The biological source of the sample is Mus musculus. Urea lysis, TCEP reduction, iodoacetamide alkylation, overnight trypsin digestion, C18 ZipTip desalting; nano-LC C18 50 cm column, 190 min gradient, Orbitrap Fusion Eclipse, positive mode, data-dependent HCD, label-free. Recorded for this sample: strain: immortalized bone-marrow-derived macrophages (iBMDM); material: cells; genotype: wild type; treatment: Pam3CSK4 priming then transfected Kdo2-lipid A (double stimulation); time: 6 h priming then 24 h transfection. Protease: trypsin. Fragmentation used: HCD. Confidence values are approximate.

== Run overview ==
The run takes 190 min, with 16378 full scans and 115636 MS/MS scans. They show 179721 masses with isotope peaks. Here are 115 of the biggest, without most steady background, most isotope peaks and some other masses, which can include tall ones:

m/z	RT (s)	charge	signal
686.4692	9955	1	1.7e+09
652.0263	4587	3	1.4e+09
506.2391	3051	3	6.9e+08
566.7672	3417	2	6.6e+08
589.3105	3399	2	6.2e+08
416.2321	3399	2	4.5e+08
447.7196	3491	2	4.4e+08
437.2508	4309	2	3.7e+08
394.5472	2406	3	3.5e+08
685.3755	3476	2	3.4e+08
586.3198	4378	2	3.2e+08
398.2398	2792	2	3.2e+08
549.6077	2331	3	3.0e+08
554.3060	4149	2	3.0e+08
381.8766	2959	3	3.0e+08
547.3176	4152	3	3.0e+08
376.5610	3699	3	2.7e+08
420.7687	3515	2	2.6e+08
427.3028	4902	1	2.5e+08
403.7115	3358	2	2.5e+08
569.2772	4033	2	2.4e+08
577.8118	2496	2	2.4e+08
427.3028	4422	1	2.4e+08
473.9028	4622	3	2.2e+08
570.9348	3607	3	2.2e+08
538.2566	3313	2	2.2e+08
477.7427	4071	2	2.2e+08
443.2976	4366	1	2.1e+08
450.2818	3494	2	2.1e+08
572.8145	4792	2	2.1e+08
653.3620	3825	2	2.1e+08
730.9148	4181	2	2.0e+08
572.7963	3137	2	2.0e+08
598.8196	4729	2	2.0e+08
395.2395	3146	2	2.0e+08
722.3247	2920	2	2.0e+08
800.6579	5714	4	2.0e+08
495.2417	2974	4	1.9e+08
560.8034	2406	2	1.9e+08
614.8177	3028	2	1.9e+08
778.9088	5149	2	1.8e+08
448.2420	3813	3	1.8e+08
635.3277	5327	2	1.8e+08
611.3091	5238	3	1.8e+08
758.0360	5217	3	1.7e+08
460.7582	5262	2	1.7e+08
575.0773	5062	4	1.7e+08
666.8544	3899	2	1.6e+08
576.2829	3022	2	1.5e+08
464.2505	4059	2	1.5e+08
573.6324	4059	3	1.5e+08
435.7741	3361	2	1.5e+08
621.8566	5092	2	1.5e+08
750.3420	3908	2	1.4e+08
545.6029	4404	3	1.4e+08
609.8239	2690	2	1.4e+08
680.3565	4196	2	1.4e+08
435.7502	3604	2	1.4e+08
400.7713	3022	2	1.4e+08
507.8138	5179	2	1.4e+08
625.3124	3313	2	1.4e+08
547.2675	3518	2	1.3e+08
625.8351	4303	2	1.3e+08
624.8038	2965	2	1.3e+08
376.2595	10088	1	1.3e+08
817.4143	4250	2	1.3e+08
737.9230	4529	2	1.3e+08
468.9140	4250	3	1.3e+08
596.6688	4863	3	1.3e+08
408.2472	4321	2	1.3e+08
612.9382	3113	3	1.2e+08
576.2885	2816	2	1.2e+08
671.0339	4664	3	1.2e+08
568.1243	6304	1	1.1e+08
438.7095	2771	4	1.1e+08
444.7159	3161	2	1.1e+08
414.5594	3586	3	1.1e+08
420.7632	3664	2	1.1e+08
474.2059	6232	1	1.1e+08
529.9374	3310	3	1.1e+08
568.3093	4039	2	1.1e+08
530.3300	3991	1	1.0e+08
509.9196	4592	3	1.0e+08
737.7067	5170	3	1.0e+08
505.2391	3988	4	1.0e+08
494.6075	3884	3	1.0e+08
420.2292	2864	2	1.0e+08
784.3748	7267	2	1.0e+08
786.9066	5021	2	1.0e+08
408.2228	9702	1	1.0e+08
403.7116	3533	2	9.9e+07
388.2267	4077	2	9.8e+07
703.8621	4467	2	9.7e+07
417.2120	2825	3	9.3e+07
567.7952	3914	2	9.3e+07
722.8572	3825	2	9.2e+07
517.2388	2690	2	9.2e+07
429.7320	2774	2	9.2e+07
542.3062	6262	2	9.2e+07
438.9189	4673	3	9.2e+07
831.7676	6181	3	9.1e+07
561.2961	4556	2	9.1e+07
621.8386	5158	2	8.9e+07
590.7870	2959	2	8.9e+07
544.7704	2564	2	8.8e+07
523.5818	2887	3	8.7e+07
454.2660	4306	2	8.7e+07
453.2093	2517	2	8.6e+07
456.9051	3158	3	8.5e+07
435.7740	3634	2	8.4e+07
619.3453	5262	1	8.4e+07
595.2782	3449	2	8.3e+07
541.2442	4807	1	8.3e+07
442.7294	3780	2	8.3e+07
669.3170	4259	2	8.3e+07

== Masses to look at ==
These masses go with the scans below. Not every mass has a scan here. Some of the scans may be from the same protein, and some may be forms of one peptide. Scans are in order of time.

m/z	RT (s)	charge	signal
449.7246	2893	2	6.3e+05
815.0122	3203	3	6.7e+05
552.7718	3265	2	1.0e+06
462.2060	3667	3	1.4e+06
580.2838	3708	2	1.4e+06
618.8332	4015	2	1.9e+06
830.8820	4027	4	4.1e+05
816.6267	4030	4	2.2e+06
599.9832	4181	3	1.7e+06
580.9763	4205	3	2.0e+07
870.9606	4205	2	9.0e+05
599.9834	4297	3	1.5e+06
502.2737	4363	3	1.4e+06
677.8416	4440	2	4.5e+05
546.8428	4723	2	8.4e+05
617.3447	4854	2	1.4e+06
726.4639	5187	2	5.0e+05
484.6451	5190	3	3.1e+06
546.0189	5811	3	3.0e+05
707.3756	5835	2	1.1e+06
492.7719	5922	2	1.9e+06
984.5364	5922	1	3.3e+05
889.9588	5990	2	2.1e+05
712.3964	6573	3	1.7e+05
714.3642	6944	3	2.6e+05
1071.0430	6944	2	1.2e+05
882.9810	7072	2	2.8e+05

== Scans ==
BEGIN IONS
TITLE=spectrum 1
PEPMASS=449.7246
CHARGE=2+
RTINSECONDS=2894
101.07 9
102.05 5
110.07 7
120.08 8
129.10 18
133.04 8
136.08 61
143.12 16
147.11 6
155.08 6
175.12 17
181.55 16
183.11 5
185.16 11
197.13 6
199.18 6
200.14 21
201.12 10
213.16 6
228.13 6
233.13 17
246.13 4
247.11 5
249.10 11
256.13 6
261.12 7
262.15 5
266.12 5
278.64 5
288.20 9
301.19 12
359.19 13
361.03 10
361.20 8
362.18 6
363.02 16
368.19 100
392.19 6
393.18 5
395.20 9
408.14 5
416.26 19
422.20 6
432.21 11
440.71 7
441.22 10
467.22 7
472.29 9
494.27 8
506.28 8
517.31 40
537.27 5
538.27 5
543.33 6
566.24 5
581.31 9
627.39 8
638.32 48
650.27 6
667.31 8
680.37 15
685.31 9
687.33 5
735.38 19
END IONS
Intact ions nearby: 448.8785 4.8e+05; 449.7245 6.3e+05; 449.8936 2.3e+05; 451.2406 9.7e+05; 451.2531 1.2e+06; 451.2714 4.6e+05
Annotation:
175.12: y1 +R
395.20: y3 +YG
494.27: y4 +V
581.31: y5 +S
638.32: y6 +G
735.38: y7 +P
368.19: y7^2
261.12: b2 +YP
667.31: b6
359.19: y7-H2O^2
233.13: a2
155.08: int. PG
136.08: Imm-Y
Interpretation: YPGSVYGR (0.99)
Protein: Structural maintenance of chromosomes protein 1A (Smc1a, Q9CU62)

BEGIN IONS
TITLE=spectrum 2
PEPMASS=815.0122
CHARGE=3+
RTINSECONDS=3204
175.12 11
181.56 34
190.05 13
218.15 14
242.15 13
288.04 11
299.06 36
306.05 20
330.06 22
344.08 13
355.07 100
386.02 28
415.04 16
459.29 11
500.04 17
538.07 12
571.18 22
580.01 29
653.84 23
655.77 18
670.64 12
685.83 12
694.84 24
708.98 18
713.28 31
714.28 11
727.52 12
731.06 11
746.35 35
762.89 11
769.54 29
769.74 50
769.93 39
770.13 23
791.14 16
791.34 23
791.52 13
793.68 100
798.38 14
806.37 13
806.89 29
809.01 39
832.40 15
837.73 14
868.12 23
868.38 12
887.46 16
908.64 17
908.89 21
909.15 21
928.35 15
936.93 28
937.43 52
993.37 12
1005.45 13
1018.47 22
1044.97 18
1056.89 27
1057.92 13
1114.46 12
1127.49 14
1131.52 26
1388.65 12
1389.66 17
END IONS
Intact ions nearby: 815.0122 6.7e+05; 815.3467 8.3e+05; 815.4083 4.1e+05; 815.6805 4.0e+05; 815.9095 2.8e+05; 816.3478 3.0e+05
Annotation:
218.15: y2 +AK
459.29: y5 +GAL
832.40: y8 +EDE
1018.47: y10 +GE
936.93: y17^2
1005.45: y18^2 +H
670.64: y18^3
708.98: y19^3 +D
1127.49: y20^2 +E
190.05: b1 +(ac)-M(ox)
571.18: b4 +EDH
655.77: b10^2
713.28: b11^2 +D
928.35: b15^2
1056.89: b18^2 +EGA
793.68: precursor-CH4SO^3
809.01: precursor-H2O^3
937.43: y17^2+i
Interpretation: (ac)-M(ox)EDHPVREEEDGEEDEGALAK (0.99)
Protein: RILP-like protein 2 (Rilpl2, Q99LE1)

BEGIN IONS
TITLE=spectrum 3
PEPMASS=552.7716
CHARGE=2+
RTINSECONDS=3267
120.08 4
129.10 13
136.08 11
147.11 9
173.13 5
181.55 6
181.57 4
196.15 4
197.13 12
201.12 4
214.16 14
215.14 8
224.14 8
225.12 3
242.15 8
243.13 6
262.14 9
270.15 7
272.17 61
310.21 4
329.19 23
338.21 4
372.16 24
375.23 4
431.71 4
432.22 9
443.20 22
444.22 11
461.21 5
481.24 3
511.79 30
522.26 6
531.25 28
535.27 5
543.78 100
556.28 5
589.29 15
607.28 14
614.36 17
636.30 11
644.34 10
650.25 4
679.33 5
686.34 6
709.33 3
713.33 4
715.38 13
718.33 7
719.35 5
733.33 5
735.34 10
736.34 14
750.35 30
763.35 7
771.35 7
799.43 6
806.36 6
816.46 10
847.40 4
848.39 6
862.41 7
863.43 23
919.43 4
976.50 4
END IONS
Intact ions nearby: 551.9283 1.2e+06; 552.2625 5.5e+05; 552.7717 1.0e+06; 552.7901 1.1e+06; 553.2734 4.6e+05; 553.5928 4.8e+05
Annotation:
272.17: y2 +PR
531.25: y5 +GSD
644.34: y6 +L
715.38: y7 +A
862.41: y8 +M(ox)
431.71: y8^2
243.13: b2 +EL
461.21: b4 +M(ox)A
225.12: b2-H2O
372.16: b3-H2O
443.20: b4-H2O
556.28: b5-H2O
215.14: a2
242.15: int. ALG
Interpretation: ELM(ox)ALGSDPR (0.99)
Protein: RILP-like protein 2 (Rilpl2, Q99LE1)
Likely co-fragmented peptide: IFRDGEEAGAYDGPR (3+, m/z 551.59): y3 329.19, y5 607.28, y7 735.34, b7 847.40

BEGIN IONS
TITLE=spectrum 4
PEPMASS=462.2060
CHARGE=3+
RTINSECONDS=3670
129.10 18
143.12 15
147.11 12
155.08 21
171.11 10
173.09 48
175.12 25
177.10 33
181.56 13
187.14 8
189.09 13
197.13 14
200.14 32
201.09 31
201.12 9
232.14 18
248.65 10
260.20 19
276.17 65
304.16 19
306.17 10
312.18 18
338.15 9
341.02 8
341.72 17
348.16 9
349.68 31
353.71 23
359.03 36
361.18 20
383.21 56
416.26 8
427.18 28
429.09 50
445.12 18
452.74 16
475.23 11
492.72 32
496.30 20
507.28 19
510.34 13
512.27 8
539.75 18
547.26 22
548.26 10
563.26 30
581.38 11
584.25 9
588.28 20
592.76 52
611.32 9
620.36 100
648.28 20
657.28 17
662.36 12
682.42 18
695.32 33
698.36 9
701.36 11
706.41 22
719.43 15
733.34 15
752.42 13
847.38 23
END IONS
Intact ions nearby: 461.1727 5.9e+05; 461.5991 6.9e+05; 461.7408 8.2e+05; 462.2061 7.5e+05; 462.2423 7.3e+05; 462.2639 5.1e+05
Annotation:
175.12: y1 +R
232.14: y2 +G
361.18: y3 +E
547.26: y4 +W
733.34: y5 +W
847.38: y6 +N
492.72: y7^2 +H
592.76: y9^2 +AE
657.28: y10^2 +E
201.09: b2 +AE
584.25: y9-NH3^2
648.28: y10-H2O^2
173.09: a2
338.15: int. AEH
Interpretation: AEAEHNWWEGR (0.99)
Protein: Proto-oncogene vav (Vav1, P27870)
Likely co-fragmented peptide: C(cam)KELGITALHIK (3+, m/z 461.60): y1 147.11, y2 260.20, y4 510.34, y5 581.38, b5 588.28, y6 682.42, b6 701.36

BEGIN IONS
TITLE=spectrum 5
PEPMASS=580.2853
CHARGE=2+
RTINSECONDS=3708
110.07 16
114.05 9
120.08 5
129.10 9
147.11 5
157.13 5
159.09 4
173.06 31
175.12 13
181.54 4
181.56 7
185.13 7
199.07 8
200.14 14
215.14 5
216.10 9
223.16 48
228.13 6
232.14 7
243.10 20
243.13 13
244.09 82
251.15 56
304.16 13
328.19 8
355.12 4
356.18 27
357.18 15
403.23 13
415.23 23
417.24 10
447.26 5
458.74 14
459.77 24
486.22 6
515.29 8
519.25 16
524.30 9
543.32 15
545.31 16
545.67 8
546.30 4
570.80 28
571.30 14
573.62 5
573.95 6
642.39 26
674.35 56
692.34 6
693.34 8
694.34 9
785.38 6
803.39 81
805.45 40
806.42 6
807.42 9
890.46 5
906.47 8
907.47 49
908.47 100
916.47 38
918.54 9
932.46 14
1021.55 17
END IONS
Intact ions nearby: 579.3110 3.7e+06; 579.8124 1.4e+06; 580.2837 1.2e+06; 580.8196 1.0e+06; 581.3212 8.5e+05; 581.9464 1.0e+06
Annotation:
175.12: y1 +R
304.16: y2 +E
417.24: y3 +I
545.31: y4 +Q
674.35: y5 +E
803.39: y6 +E
916.47: y7 +L
458.74: y7^2
173.06: b2 +DG
244.09: b3 +A
357.18: b4 +L
486.22: b5 +E
785.38: y6-H2O
216.10: a3
Interpretation: DGALEEQIER (0.98)
Protein: Nuclear cap-binding protein subunit 1 (Ncbp1, Q3UYV9)

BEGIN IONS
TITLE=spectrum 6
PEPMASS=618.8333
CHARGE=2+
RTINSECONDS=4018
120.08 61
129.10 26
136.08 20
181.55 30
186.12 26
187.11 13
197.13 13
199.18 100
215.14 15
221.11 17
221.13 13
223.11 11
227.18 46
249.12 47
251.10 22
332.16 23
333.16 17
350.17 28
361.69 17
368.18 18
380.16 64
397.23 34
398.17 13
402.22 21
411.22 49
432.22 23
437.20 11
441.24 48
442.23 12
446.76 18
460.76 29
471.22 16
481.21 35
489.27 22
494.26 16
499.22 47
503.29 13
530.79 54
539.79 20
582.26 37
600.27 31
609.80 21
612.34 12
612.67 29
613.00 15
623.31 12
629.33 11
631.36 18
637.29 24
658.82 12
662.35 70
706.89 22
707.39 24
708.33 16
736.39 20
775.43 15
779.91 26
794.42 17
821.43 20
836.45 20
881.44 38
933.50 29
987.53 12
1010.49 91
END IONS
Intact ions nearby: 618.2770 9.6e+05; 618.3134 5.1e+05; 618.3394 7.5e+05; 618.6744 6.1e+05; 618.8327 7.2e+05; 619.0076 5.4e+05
Annotation:
503.29: y4
631.36: y5 +Q
794.42: y6 +Y
881.44: y7 +S
441.24: y7^2
1010.49: y8 +E
227.18: b2 +LI
432.22: y7-H2O^2
199.18: a2
136.08: Imm-Y
Interpretation: LIESYQNLTR (0.99)
Protein: Abl interactor 1 (Abi1, Q8CBW3)

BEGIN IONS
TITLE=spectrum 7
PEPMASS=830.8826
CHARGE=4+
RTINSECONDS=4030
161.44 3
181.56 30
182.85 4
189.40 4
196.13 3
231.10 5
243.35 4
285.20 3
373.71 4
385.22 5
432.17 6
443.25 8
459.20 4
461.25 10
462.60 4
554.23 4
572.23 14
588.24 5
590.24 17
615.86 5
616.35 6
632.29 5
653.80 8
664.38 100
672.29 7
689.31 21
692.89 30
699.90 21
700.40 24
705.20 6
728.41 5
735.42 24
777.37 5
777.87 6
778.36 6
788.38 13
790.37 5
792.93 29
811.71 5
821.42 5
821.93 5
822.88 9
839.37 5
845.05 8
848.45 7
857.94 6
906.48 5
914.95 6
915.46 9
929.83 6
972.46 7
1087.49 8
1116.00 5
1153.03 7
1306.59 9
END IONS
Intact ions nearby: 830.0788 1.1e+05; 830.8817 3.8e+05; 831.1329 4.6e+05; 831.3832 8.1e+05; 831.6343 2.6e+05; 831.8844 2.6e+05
Annotation:
385.22: y3 +HTK
461.25: y8^2
615.86: y11^2 +PVI
664.38: y12^2 +P
443.25: y12^3
699.90: y13^2 +A
735.42: y14^2 +A
792.93: y15^2 +D
914.95: y17^2 +DE
1087.49: y20^2 +DDD
845.05: y23^3 +TEE
432.17: b4
590.24: b6 +SA
689.31: b7 +V
788.38: b8 +V
848.45: y16-H2O^2
572.23: b6-H2O
231.10: int. ET
616.35: y11^2+i
700.40: y13^2+i
Interpretation: (cam)-GSETSAVVTEEDDDDEDAAPPVIAPRPDHTK (0.40)
Protein: Serine/threonine-protein kinase PAK 2 (Pak2, Q8CIN4), if the peptide is right

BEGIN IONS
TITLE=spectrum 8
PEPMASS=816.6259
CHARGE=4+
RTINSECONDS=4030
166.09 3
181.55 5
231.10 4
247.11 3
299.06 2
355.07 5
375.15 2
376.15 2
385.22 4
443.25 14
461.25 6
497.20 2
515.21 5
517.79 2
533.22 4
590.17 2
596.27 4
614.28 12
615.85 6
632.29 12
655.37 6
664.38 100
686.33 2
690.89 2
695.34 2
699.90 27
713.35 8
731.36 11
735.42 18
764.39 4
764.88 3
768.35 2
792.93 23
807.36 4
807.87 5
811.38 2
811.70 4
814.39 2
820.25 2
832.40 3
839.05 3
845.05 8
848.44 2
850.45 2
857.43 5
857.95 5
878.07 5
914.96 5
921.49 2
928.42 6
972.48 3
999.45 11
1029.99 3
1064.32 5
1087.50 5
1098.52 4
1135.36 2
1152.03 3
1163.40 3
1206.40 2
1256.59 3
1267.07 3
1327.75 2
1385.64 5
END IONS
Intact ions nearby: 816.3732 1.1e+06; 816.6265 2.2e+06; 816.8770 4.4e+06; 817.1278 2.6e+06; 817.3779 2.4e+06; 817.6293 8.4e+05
Annotation:
385.22: y3 +HTK
850.45: y7
921.49: y8 +A
461.25: y8^2
517.79: y9^2 +I
615.85: y11^2 +PV
1327.75: y12 +P
664.38: y12^2
443.25: y12^3
699.90: y13^2 +A
735.42: y14^2 +A
792.93: y15^2 +D
914.96: y17^2 +DE
972.48: y18^2 +D
1029.99: y19^2 +D
1087.50: y20^2 +D
1152.03: y21^2 +E
768.35: y21^3
1267.07: y23^2 +TE
845.05: y23^3
878.07: y24^3 +V
375.15: b4
533.22: b6 +SA
632.29: b7 +V
731.36: b8 +V
832.40: b9 +T
655.37: y12-H2O^2
690.89: y13-H2O^2
848.44: y16-H2O^2
515.21: b6-H2O
614.28: b7-H2O
713.35: b8-H2O
814.39: b9-H2O
231.10: int. ET
Interpretation: GSETSAVVTEEDDDDEDAAPPVIAPRPDHTK (0.99)
Protein: Serine/threonine-protein kinase PAK 2 (Pak2, Q8CIN4)

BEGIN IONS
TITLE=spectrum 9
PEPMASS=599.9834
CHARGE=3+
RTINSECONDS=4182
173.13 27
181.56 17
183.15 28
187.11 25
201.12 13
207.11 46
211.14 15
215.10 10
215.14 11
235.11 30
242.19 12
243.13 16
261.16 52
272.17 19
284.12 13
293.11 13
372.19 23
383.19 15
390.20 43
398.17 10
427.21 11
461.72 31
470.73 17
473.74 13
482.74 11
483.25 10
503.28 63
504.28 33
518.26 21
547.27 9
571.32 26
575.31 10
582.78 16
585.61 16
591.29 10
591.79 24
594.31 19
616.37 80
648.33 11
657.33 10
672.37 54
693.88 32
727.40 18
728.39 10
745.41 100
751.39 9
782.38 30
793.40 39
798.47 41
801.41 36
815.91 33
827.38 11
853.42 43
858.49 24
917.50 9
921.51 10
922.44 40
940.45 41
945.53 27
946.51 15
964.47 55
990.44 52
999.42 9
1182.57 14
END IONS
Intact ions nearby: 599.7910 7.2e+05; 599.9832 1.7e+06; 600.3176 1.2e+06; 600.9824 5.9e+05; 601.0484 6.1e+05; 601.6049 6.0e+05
Annotation:
261.16: y2 +GK(cam)
390.20: y3 +E
503.28: y4 +L
616.37: y5 +L
745.41: y6 +E
858.49: y7 +L
945.53: y8 +S
594.31: y12^2
187.11: b2 +VS
782.38: b9
853.42: b10 +A
427.21: b10^2
940.45: b11 +S
470.73: b11^2
1182.57: b13 +LE
591.79: b13^2
648.33: b14^2 +L
372.19: y3-H2O
727.40: y6-H2O
922.44: b11-H2O
461.72: b11-H2O^2
518.26: b12-H2O^2
582.78: b13-H2O^2
173.13: int. SL-CO
201.12: int. SL
215.14: int. LE-CO
243.13: int. LE
Interpretation: VSHVSTGGGASLELLEGK(cam) (0.50); alternatively VSHVSTGGGASLELLE(cam)GK (0.20)
Protein: Phosphoglycerate kinase 1 (Pgk1, P09411) (or a close relative), if the peptide is right

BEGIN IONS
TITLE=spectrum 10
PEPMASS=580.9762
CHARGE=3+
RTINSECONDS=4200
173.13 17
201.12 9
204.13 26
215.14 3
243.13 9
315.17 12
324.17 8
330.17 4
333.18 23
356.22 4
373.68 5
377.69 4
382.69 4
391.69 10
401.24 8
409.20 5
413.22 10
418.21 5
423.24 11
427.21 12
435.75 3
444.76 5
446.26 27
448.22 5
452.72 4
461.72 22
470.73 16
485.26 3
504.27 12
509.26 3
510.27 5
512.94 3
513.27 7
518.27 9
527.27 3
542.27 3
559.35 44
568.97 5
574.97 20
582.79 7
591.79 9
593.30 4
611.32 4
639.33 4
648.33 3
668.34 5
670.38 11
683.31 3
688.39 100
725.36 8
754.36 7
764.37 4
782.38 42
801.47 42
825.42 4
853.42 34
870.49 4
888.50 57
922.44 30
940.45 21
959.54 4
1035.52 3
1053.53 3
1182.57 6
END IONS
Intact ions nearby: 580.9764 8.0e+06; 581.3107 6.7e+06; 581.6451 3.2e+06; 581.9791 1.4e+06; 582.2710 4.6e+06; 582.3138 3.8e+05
Annotation:
204.13: y2 +GK
333.18: y3 +E
446.26: y4 +L
559.35: y5 +L
688.39: y6 +E
801.47: y7 +L
401.24: y7^2
888.50: y8 +S
444.76: y8^2
959.54: y9 +A
324.17: b3 +VSH
423.24: b4 +V
510.27: b5 +S
611.32: b6 +T
668.34: b7 +G
725.36: b8 +G
782.38: b9 +G
391.69: b9^2
853.42: b10 +A
427.21: b10^2
940.45: b11 +S
470.73: b11^2
1053.53: b12 +L
527.27: b12^2
1182.57: b13 +E
591.79: b13^2
648.33: b14^2 +L
315.17: y3-H2O
670.38: y6-H2O
870.49: y8-H2O
435.75: y8-H2O^2
593.30: b6-H2O
764.37: b9-H2O
382.69: b9-H2O^2
418.21: b10-H2O^2
922.44: b11-H2O
461.72: b11-H2O^2
1035.52: b12-H2O
518.27: b12-H2O^2
582.79: b13-H2O^2
639.33: b14-H2O^2
825.42: a10
574.97: precursor-H2O^3
173.13: int. SL-CO
201.12: int. SL
215.14: int. LE-CO
243.13: int. LE
330.17: int. SLE
356.22: int. LEL
485.26: int. ELLE
Interpretation: VSHVSTGGGASLELLEGK (0.99)
Protein: Phosphoglycerate kinase 1 (Pgk1, P09411) (or a close relative)

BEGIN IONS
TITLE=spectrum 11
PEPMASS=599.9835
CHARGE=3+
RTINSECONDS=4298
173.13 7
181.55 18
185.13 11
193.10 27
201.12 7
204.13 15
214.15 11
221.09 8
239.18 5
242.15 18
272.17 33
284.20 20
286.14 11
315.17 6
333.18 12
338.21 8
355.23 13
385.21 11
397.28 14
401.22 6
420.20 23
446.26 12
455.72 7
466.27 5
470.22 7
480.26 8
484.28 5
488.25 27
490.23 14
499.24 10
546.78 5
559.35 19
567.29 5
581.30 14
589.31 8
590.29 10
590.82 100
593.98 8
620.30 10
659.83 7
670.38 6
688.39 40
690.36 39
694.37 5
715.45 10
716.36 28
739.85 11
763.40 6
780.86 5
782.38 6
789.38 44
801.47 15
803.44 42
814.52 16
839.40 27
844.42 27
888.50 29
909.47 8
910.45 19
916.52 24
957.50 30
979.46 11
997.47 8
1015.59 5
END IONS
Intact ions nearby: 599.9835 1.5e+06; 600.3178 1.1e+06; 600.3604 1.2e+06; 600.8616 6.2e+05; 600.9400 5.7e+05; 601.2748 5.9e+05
Relative to scan 10, the neutral mass is about 57.02 Da heavier. Shared peaks include that scan's y2, y3, y4, y5, y6, y7 and y8. Moved by the same mass, divided by the ion's charge: scan 10's b4 to 480.26, b5 to 567.29, b8 to 782.38, b9 to 839.40, b9^2 to 420.20.
Annotation:
204.13: y2 +GK
333.18: y3 +E
446.26: y4 +L
559.35: y5 +L
688.39: y6 +E
801.47: y7 +L
888.50: y8 +S
480.26: b4
567.29: b5 +S
782.38: b8 +TGG
839.40: b9 +G
420.20: b9^2
910.45: b10 +A
455.72: b10^2
997.47: b11 +S
499.24: b11^2
620.30: b13^2 +LE
315.17: y3-H2O
670.38: y6-H2O
979.46: b11-H2O
490.23: b11-H2O^2
546.78: b12-H2O^2
593.98: precursor-H2O^3
Interpretation: VSH(cam)VSTGGGASLELLEGK (0.55); alternatively (cam)-VSHVSTGGGASLELLEGK (0.10)
Protein: Phosphoglycerate kinase 1 (Pgk1, P09411) (or a close relative), if the peptide is right

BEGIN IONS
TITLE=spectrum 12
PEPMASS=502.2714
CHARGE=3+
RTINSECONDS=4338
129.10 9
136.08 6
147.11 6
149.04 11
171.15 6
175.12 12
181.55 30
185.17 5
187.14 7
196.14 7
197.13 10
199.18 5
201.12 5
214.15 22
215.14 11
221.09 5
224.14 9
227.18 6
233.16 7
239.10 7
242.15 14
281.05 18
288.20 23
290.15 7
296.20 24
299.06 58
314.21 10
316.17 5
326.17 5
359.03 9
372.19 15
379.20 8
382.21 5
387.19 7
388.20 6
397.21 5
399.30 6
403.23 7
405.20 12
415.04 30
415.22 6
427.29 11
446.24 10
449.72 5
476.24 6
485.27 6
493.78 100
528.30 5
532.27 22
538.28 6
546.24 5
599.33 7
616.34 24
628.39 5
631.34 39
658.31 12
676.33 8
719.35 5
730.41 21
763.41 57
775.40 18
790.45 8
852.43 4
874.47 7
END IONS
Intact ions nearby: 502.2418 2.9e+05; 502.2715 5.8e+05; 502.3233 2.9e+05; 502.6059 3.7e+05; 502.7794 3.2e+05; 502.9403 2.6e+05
Annotation:
175.12: y1 +R
288.20: y2 +L
403.23: y3 +D
532.27: y4 +E
631.34: y5 +V
316.17: y5^2
730.41: y6 +V
676.33: b6
775.40: b7 +V
388.20: b7^2
874.47: b8 +V
658.31: b6-H2O
379.20: b7-H2O^2
Interpretation: FKDSPTVVVEDLR (0.99)
Protein: Arf-GAP with coiled-coil, ANK repeat and PH domain-containing protein 2 (Acap2, Q6ZQK5)

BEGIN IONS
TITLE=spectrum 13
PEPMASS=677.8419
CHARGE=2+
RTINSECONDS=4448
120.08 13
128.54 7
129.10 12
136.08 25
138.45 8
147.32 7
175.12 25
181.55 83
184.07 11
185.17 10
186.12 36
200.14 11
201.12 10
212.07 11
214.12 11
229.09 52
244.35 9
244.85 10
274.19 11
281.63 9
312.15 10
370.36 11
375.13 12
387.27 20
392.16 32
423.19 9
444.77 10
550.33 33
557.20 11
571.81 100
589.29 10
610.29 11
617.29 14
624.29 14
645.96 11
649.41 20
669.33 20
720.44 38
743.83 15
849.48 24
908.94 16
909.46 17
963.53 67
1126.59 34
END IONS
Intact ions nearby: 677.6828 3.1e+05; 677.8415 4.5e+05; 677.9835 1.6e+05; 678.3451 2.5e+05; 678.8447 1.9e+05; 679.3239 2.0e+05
Annotation:
175.12: y1 +R
274.19: y2 +V
387.27: y3 +L
550.33: y4 +Y
649.41: y5 +V
720.44: y6 +A
849.48: y7 +E
963.53: y8 +N
1126.59: y9 +Y
229.09: b2 +NN
392.16: b3 +Y
212.07: b2-NH3
375.13: b3-NH3
669.33: precursor-NH3^2
136.08: Imm-Y
Interpretation: NNYNEAVYLVR (0.99)
Protein: Nuclear cap-binding protein subunit 1 (Ncbp1, Q3UYV9)

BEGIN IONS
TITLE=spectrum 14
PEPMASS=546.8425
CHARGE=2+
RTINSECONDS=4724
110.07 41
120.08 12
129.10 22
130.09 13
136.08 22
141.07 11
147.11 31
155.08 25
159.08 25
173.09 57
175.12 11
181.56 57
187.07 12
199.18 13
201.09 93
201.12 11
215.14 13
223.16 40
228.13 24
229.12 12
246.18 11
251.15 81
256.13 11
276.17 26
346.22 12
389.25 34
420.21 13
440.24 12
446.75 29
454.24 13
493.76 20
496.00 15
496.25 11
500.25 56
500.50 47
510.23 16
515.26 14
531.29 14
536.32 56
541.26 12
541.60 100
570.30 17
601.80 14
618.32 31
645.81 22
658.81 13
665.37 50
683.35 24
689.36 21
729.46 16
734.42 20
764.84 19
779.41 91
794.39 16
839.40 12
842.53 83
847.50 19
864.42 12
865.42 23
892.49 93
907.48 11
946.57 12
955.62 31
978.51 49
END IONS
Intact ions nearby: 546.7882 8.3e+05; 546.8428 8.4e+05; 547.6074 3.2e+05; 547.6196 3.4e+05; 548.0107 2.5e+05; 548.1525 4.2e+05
Annotation:
147.11: y1 +K
246.18: y2 +V
842.53: y7
955.62: y8 +L
251.15: b2 +HL
734.42: b6
847.50: b7 +L
946.57: b8 +V
129.10: y1-H2O
130.09: y1-NH3
346.22: b3-H2O
223.16: a2
110.07: Imm-H
Interpretation: HLLLQELVK (0.99)
Protein: Proto-oncogene vav (Vav1, P27870) (or a close relative)

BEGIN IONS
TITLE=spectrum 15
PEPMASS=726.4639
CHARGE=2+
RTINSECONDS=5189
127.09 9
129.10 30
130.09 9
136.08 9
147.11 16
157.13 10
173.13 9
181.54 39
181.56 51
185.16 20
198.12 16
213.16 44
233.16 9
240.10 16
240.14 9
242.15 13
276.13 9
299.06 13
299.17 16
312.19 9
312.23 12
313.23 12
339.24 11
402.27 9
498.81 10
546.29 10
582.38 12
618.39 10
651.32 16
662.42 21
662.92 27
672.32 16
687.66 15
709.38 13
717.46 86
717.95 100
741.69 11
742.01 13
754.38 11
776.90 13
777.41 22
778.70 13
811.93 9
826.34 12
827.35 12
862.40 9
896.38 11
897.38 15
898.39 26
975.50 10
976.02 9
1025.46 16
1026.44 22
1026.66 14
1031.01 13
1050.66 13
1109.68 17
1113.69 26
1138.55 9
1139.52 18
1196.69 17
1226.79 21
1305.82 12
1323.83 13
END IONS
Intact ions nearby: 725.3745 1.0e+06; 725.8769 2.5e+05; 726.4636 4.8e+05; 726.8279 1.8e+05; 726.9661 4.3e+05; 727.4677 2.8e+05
Annotation:
147.11: y1 +K
402.27: y4 +LAA
1026.66: y10
1113.69: y11 +S
1226.79: y12 +L
1323.83: y13 +P
662.42: y13^2
339.24: b3 +KPL
1050.66: b10
582.38: b11^2 +L
1305.82: b13 +AA
129.10: y1-H2O
130.09: y1-NH3
717.46: precursor-H2O^2
717.95: precursor-NH3^2
312.19: int. LTP
662.92: y13^2+i
Interpretation: KPLSSLTPLILAAK (0.98)
Protein: Serine/threonine-protein kinase PAK 2 (Pak2, Q8CIN4) (or a close relative)

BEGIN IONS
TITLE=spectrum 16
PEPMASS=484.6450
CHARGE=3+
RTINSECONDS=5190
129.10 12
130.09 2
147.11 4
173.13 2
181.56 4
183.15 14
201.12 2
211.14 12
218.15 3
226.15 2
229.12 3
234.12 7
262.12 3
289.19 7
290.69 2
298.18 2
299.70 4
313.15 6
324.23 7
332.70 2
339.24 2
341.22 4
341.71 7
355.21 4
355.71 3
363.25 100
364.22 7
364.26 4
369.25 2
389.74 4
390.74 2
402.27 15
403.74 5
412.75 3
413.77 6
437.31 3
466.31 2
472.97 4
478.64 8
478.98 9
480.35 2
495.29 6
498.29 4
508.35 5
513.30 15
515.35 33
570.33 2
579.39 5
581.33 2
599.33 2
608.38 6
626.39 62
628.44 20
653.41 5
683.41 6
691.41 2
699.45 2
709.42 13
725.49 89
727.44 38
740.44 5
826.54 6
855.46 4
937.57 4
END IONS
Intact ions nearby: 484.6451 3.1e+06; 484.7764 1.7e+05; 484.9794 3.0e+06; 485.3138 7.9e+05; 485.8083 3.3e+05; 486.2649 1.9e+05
The same neutral mass as scan 15, in a different charge state and at about the same time. The peaks in common include scan 15's b3, y1 and y4.
Annotation:
147.11: y1 +K
218.15: y2 +A
289.19: y3 +A
402.27: y4 +L
515.35: y5 +I
628.44: y6 +L
725.49: y7 +P
363.25: y7^2
826.54: y8 +T
413.77: y8^2
226.15: b2 +KP
339.24: b3 +L
513.30: b5 +SS
626.39: b6 +L
727.44: b7 +T
364.22: b7^2
412.75: b8^2 +P
937.57: b9 +L
653.41: b13^2
129.10: y1-H2O
130.09: y1-NH3
201.12: y2-NH3
495.29: b5-H2O
608.38: b6-H2O
709.42: b7-H2O
355.21: b7-H2O^2
355.71: b7-NH3^2
403.74: b8-H2O^2
478.64: precursor-H2O^3
183.15: int. PL-CO
211.14: int. PL
298.18: int. PLS
324.23: int. PLI
369.25: int. ILAA
437.31: int. PLIL
498.29: int. PLSSL
508.35: int. PLILA
579.39: int. PLILAA
478.98: precursor-H2O^3+i
Interpretation: KPLSSLTPLILAAK (0.98)
Protein: Serine/threonine-protein kinase PAK 2 (Pak2, Q8CIN4) (or a close relative)

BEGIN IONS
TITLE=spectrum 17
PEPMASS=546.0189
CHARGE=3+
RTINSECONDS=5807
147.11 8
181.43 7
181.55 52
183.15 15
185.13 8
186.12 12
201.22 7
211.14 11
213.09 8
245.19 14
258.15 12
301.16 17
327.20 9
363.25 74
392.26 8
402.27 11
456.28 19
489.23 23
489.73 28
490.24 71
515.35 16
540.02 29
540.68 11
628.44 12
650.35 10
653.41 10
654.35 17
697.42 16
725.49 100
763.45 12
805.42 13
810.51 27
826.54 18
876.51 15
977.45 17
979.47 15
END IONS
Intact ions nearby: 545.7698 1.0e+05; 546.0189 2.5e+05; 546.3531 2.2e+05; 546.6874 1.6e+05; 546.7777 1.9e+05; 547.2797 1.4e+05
Against scan 16, the neutral mass is about 184.12 Da heavier. The peaks in common include that scan's y1, y4, y5, y6, y7, y7^2 and y8. Moved by the same mass, divided by the ion's charge: that scan's b5 to 697.42 (b7 here), b6 to 810.51 (b8 here), b7^2 to 456.28 (b9^2 here).
Annotation:
147.11: y1 +K
402.27: y4 +LAA
515.35: y5 +I
628.44: y6 +L
725.49: y7 +P
363.25: y7^2
826.54: y8 +T
185.13: b2 +LA
697.42: b7
810.51: b8 +L
456.28: b9^2 +T
653.41: y13-H2O^2
392.26: b4-H2O
540.02: precursor-H2O^3
183.15: int. PL-CO
211.14: int. PL
Interpretation: LAKPLSSLTPLILAAK (0.65); alternatively LAKPLSSLTPLIIAAK (0.30)
Protein: Serine/threonine-protein kinase PAK 2 (Pak2, Q8CIN4) (or a close relative)

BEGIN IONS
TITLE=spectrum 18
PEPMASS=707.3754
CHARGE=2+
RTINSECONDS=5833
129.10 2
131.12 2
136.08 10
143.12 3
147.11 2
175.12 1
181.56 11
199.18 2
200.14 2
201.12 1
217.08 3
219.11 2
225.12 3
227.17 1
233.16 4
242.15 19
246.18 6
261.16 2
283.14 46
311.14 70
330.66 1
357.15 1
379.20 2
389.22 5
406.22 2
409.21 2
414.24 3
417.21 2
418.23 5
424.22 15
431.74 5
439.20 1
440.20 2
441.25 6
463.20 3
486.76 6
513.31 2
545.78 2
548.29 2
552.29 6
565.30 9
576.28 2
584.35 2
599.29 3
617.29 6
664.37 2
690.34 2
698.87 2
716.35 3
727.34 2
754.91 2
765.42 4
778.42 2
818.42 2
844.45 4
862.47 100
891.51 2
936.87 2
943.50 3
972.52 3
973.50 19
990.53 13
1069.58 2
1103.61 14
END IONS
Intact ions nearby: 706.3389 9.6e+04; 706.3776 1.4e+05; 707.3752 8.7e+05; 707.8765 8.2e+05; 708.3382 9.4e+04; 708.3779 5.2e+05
Annotation:
147.11: y1 +K
246.18: y2 +V
418.23: y4 +GD
565.30: y5 +F
664.37: y6 +V
765.42: y7 +T
862.47: y8 +P
431.74: y8^2
990.53: y9 +Q
1103.61: y10 +I
311.14: b2 +YF
424.22: b3 +I
552.29: b4 +Q
129.10: y1-H2O
844.45: y8-H2O
972.52: y9-H2O
973.50: y9-NH3
486.76: y9-H2O^2
406.22: b3-H2O
283.14: a2
698.87: precursor-NH3^2
201.12: int. TV
233.16: int. FI-CO
242.15: int. IQ
261.16: int. FI
389.22: int. FIQ
617.29: int. PTVFGD
136.08: Imm-Y
Interpretation: YFIQPTVFGDVK (0.99)
Protein: Aldehyde dehydrogenase, mitochondrial (Aldh2, P47738)

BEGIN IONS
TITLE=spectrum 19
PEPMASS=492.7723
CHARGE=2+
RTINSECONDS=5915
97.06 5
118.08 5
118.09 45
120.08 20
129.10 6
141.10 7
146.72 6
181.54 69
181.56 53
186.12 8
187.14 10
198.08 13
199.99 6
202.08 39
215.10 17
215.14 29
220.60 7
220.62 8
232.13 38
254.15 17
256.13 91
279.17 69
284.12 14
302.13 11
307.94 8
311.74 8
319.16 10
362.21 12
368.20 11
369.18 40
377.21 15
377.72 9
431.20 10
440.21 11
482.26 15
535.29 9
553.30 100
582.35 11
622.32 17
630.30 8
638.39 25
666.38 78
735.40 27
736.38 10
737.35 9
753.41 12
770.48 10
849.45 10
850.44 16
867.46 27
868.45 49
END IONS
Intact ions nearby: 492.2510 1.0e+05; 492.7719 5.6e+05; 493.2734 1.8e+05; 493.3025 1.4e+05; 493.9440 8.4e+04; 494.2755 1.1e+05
Annotation:
118.09: y1 +V
232.13: y2 +N
319.16: y3 +S
482.26: b5
553.30: b6 +A
666.38: b7 +L
753.41: b8 +S
867.46: b9 +N
215.10: y2-NH3
302.13: y3-NH3
535.29: b6-H2O
735.40: b8-H2O
849.45: b9-H2O
850.44: b9-NH3
638.39: a7
254.15: int. PGV
369.18: int. PGVD
440.21: int. PGVDA
Interpretation: LPGVDALSNV (0.99)
Protein: Phosphoglycerate kinase 1 (Pgk1, P09411)

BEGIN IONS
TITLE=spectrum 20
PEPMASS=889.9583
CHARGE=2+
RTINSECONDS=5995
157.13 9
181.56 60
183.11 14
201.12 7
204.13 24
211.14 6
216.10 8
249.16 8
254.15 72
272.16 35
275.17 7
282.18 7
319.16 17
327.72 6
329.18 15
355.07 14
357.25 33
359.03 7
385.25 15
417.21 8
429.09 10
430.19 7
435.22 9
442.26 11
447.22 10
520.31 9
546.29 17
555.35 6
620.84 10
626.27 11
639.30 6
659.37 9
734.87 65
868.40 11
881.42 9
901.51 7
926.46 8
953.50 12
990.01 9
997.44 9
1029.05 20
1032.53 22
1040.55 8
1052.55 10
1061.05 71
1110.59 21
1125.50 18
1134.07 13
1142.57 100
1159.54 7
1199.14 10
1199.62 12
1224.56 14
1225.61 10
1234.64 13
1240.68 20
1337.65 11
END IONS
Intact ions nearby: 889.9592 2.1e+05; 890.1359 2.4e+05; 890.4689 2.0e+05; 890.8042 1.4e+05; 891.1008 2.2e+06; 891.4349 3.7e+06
Annotation:
626.27: y4
868.40: y6 +EL
997.44: y7 +E
1125.50: y8 +Q
1224.56: y9 +V
1337.65: y10 +L
216.10: b2 +SQ
329.18: b3 +L
442.26: b4 +L
555.35: b5 +L
1040.55: b9
Interpretation: SQLLLVQEELQC(cam)YR (0.90)
Protein: RILP-like protein 2 (Rilpl2, Q99LE1)

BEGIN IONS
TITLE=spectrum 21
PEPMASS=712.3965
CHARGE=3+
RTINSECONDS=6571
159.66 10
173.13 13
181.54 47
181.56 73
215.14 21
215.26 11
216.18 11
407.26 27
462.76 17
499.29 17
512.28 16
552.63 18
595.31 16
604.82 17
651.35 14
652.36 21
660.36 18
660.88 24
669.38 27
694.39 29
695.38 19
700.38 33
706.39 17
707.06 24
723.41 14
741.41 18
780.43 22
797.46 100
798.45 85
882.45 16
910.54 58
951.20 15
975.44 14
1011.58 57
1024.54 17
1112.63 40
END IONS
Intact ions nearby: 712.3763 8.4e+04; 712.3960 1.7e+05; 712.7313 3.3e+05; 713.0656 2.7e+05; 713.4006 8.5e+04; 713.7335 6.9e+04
Annotation:
407.26: y3 +FIK
797.46: y6 +YQV
910.54: y7 +L
1011.58: y8 +T
1112.63: y9 +T
669.38: y12^2 +PGA
741.41: b7
798.45: b8 +G
512.28: b11^2 +PGA
723.41: b7-H2O
780.43: b8-H2O
215.14: a2
706.39: precursor-H2O^3
Interpretation: ELKDALAGPGATTLYQVFIK (0.90)
Protein: Proto-oncogene vav (Vav1, P27870)

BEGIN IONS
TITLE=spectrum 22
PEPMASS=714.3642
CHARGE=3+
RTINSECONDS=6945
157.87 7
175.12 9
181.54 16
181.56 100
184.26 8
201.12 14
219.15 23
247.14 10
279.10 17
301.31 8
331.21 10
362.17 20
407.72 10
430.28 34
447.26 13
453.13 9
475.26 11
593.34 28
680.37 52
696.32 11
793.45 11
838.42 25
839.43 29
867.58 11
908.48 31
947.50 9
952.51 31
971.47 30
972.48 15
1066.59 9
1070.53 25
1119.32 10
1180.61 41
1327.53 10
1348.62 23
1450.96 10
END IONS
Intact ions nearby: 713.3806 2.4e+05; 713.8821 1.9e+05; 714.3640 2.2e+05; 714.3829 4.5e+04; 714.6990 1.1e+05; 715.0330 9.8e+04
Annotation:
175.12: y1 +R
331.21: y3 +VG
430.28: y4 +V
593.34: y5 +Y
680.37: y6 +S
793.45: y7 +I
908.48: y8 +D
971.47: b9
1070.53: b10 +V
1348.62: b12 +YD
838.42: b8-H2O
201.12: int. IS
279.10: int. YD
Interpretation: SPLQLTTDDVYDISYVVGR (0.98)
Protein: RILP-like protein 2 (Rilpl2, Q99LE1)

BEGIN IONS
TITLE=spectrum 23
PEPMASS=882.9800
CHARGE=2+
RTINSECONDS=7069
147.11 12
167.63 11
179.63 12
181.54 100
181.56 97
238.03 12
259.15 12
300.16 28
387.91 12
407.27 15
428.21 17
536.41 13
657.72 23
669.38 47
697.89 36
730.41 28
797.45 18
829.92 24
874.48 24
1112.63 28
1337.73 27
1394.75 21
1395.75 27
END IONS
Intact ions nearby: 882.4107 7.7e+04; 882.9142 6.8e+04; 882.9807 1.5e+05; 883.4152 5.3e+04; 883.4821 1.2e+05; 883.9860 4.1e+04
Against scan 21, this peptide measures about 370.22 Da lighter. Shared peaks include that scan's y3, y6, y9 and y12^2.
Annotation:
147.11: y1 +K
407.27: y3 +FI
797.45: y6 +YQV
1112.63: y9 +TTL
669.38: y12^2 +PGA
697.89: y13^2 +G
300.16: b3 +DAL
428.21: b5 +AG
Interpretation: DALAGPGATTLYQVFIK (0.90)
Protein: Proto-oncogene vav (Vav1, P27870)

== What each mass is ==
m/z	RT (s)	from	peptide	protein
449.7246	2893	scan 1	YPGSVYGR	Smc1a
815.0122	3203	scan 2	(ac)-M(ox)EDHPVREEEDGEEDEGALAK	Rilpl2
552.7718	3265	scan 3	ELM(ox)ALGSDPR	Rilpl2
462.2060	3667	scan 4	AEAEHNWWEGR	Vav1
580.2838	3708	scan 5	DGALEEQIER	Ncbp1
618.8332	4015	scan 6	LIESYQNLTR	Abi1
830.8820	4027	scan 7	(cam)-GSETSAVVTEEDDDDEDAAPPVIAPRPDHTK (only a guess)	Pak2, if the peptide is right
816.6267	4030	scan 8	GSETSAVVTEEDDDDEDAAPPVIAPRPDHTK	Pak2
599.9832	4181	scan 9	VSHVSTGGGASLELLEGK(cam) (uncertain)	Pgk1 (or a close relative), if the peptide is right
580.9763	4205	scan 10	VSHVSTGGGASLELLEGK	Pgk1 (or a close relative)
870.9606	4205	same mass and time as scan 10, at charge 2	VSHVSTGGGASLELLEGK	Pgk1 (or a close relative)
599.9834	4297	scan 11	VSH(cam)VSTGGGASLELLEGK (uncertain)	Pgk1 (or a close relative), if the peptide is right
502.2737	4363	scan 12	FKDSPTVVVEDLR	Acap2
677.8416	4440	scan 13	NNYNEAVYLVR	Ncbp1
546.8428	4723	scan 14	HLLLQELVK	Vav1 (or a close relative)
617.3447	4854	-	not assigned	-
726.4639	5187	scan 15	KPLSSLTPLILAAK	Pak2 (or a close relative)
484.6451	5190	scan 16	KPLSSLTPLILAAK	Pak2 (or a close relative)
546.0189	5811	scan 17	LAKPLSSLTPLILAAK (I or L uncertain)	Pak2 (or a close relative)
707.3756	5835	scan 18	YFIQPTVFGDVK	Aldh2
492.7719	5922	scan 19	LPGVDALSNV	Pgk1
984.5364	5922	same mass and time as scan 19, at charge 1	LPGVDALSNV	Pgk1
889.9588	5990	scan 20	SQLLLVQEELQC(cam)YR	Rilpl2
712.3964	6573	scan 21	ELKDALAGPGATTLYQVFIK	Vav1
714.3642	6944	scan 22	SPLQLTTDDVYDISYVVGR	Rilpl2
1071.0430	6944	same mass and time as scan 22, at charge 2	SPLQLTTDDVYDISYVVGR	Rilpl2
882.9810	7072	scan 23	DALAGPGATTLYQVFIK	Vav1

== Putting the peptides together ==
- Scans 2, 3, 20 and 22: 4 peptides of RILP-like protein 2 (Rilpl2, Q99LE1). These scans cover residues 1-50 and 139-152 of its 197 residues.
- Scans 4, 14, 21 and 23: 4 peptides of Proto-oncogene vav (Vav1, P27870). These scans cover residues 253-272, 337-345 and 630-640 of its 845 residues. 1 of the peptides could also come from a close relative.
- Scans 5 and 13: 2 peptides of Nuclear cap-binding protein subunit 1 (Ncbp1, Q3UYV9). These scans cover residues 119-129 and 685-694 of its 790 residues.
- Scans 8, 15, 16 and 17: 3 peptides of Serine/threonine-protein kinase PAK 2 (Pak2, Q8CIN4). These scans cover residues 161-191 and 502-517 of its 524 residues. 2 of the peptides could also come from a close relative. Scan 7 may belong here too.
- Scans 10 and 19: 2 peptides of Phosphoglycerate kinase 1 (Pgk1, P09411). These scans cover residues 389-406 and 408-417 of its 417 residues. 1 of the peptides could also come from a close relative. Scans 9 and 11 may belong here too.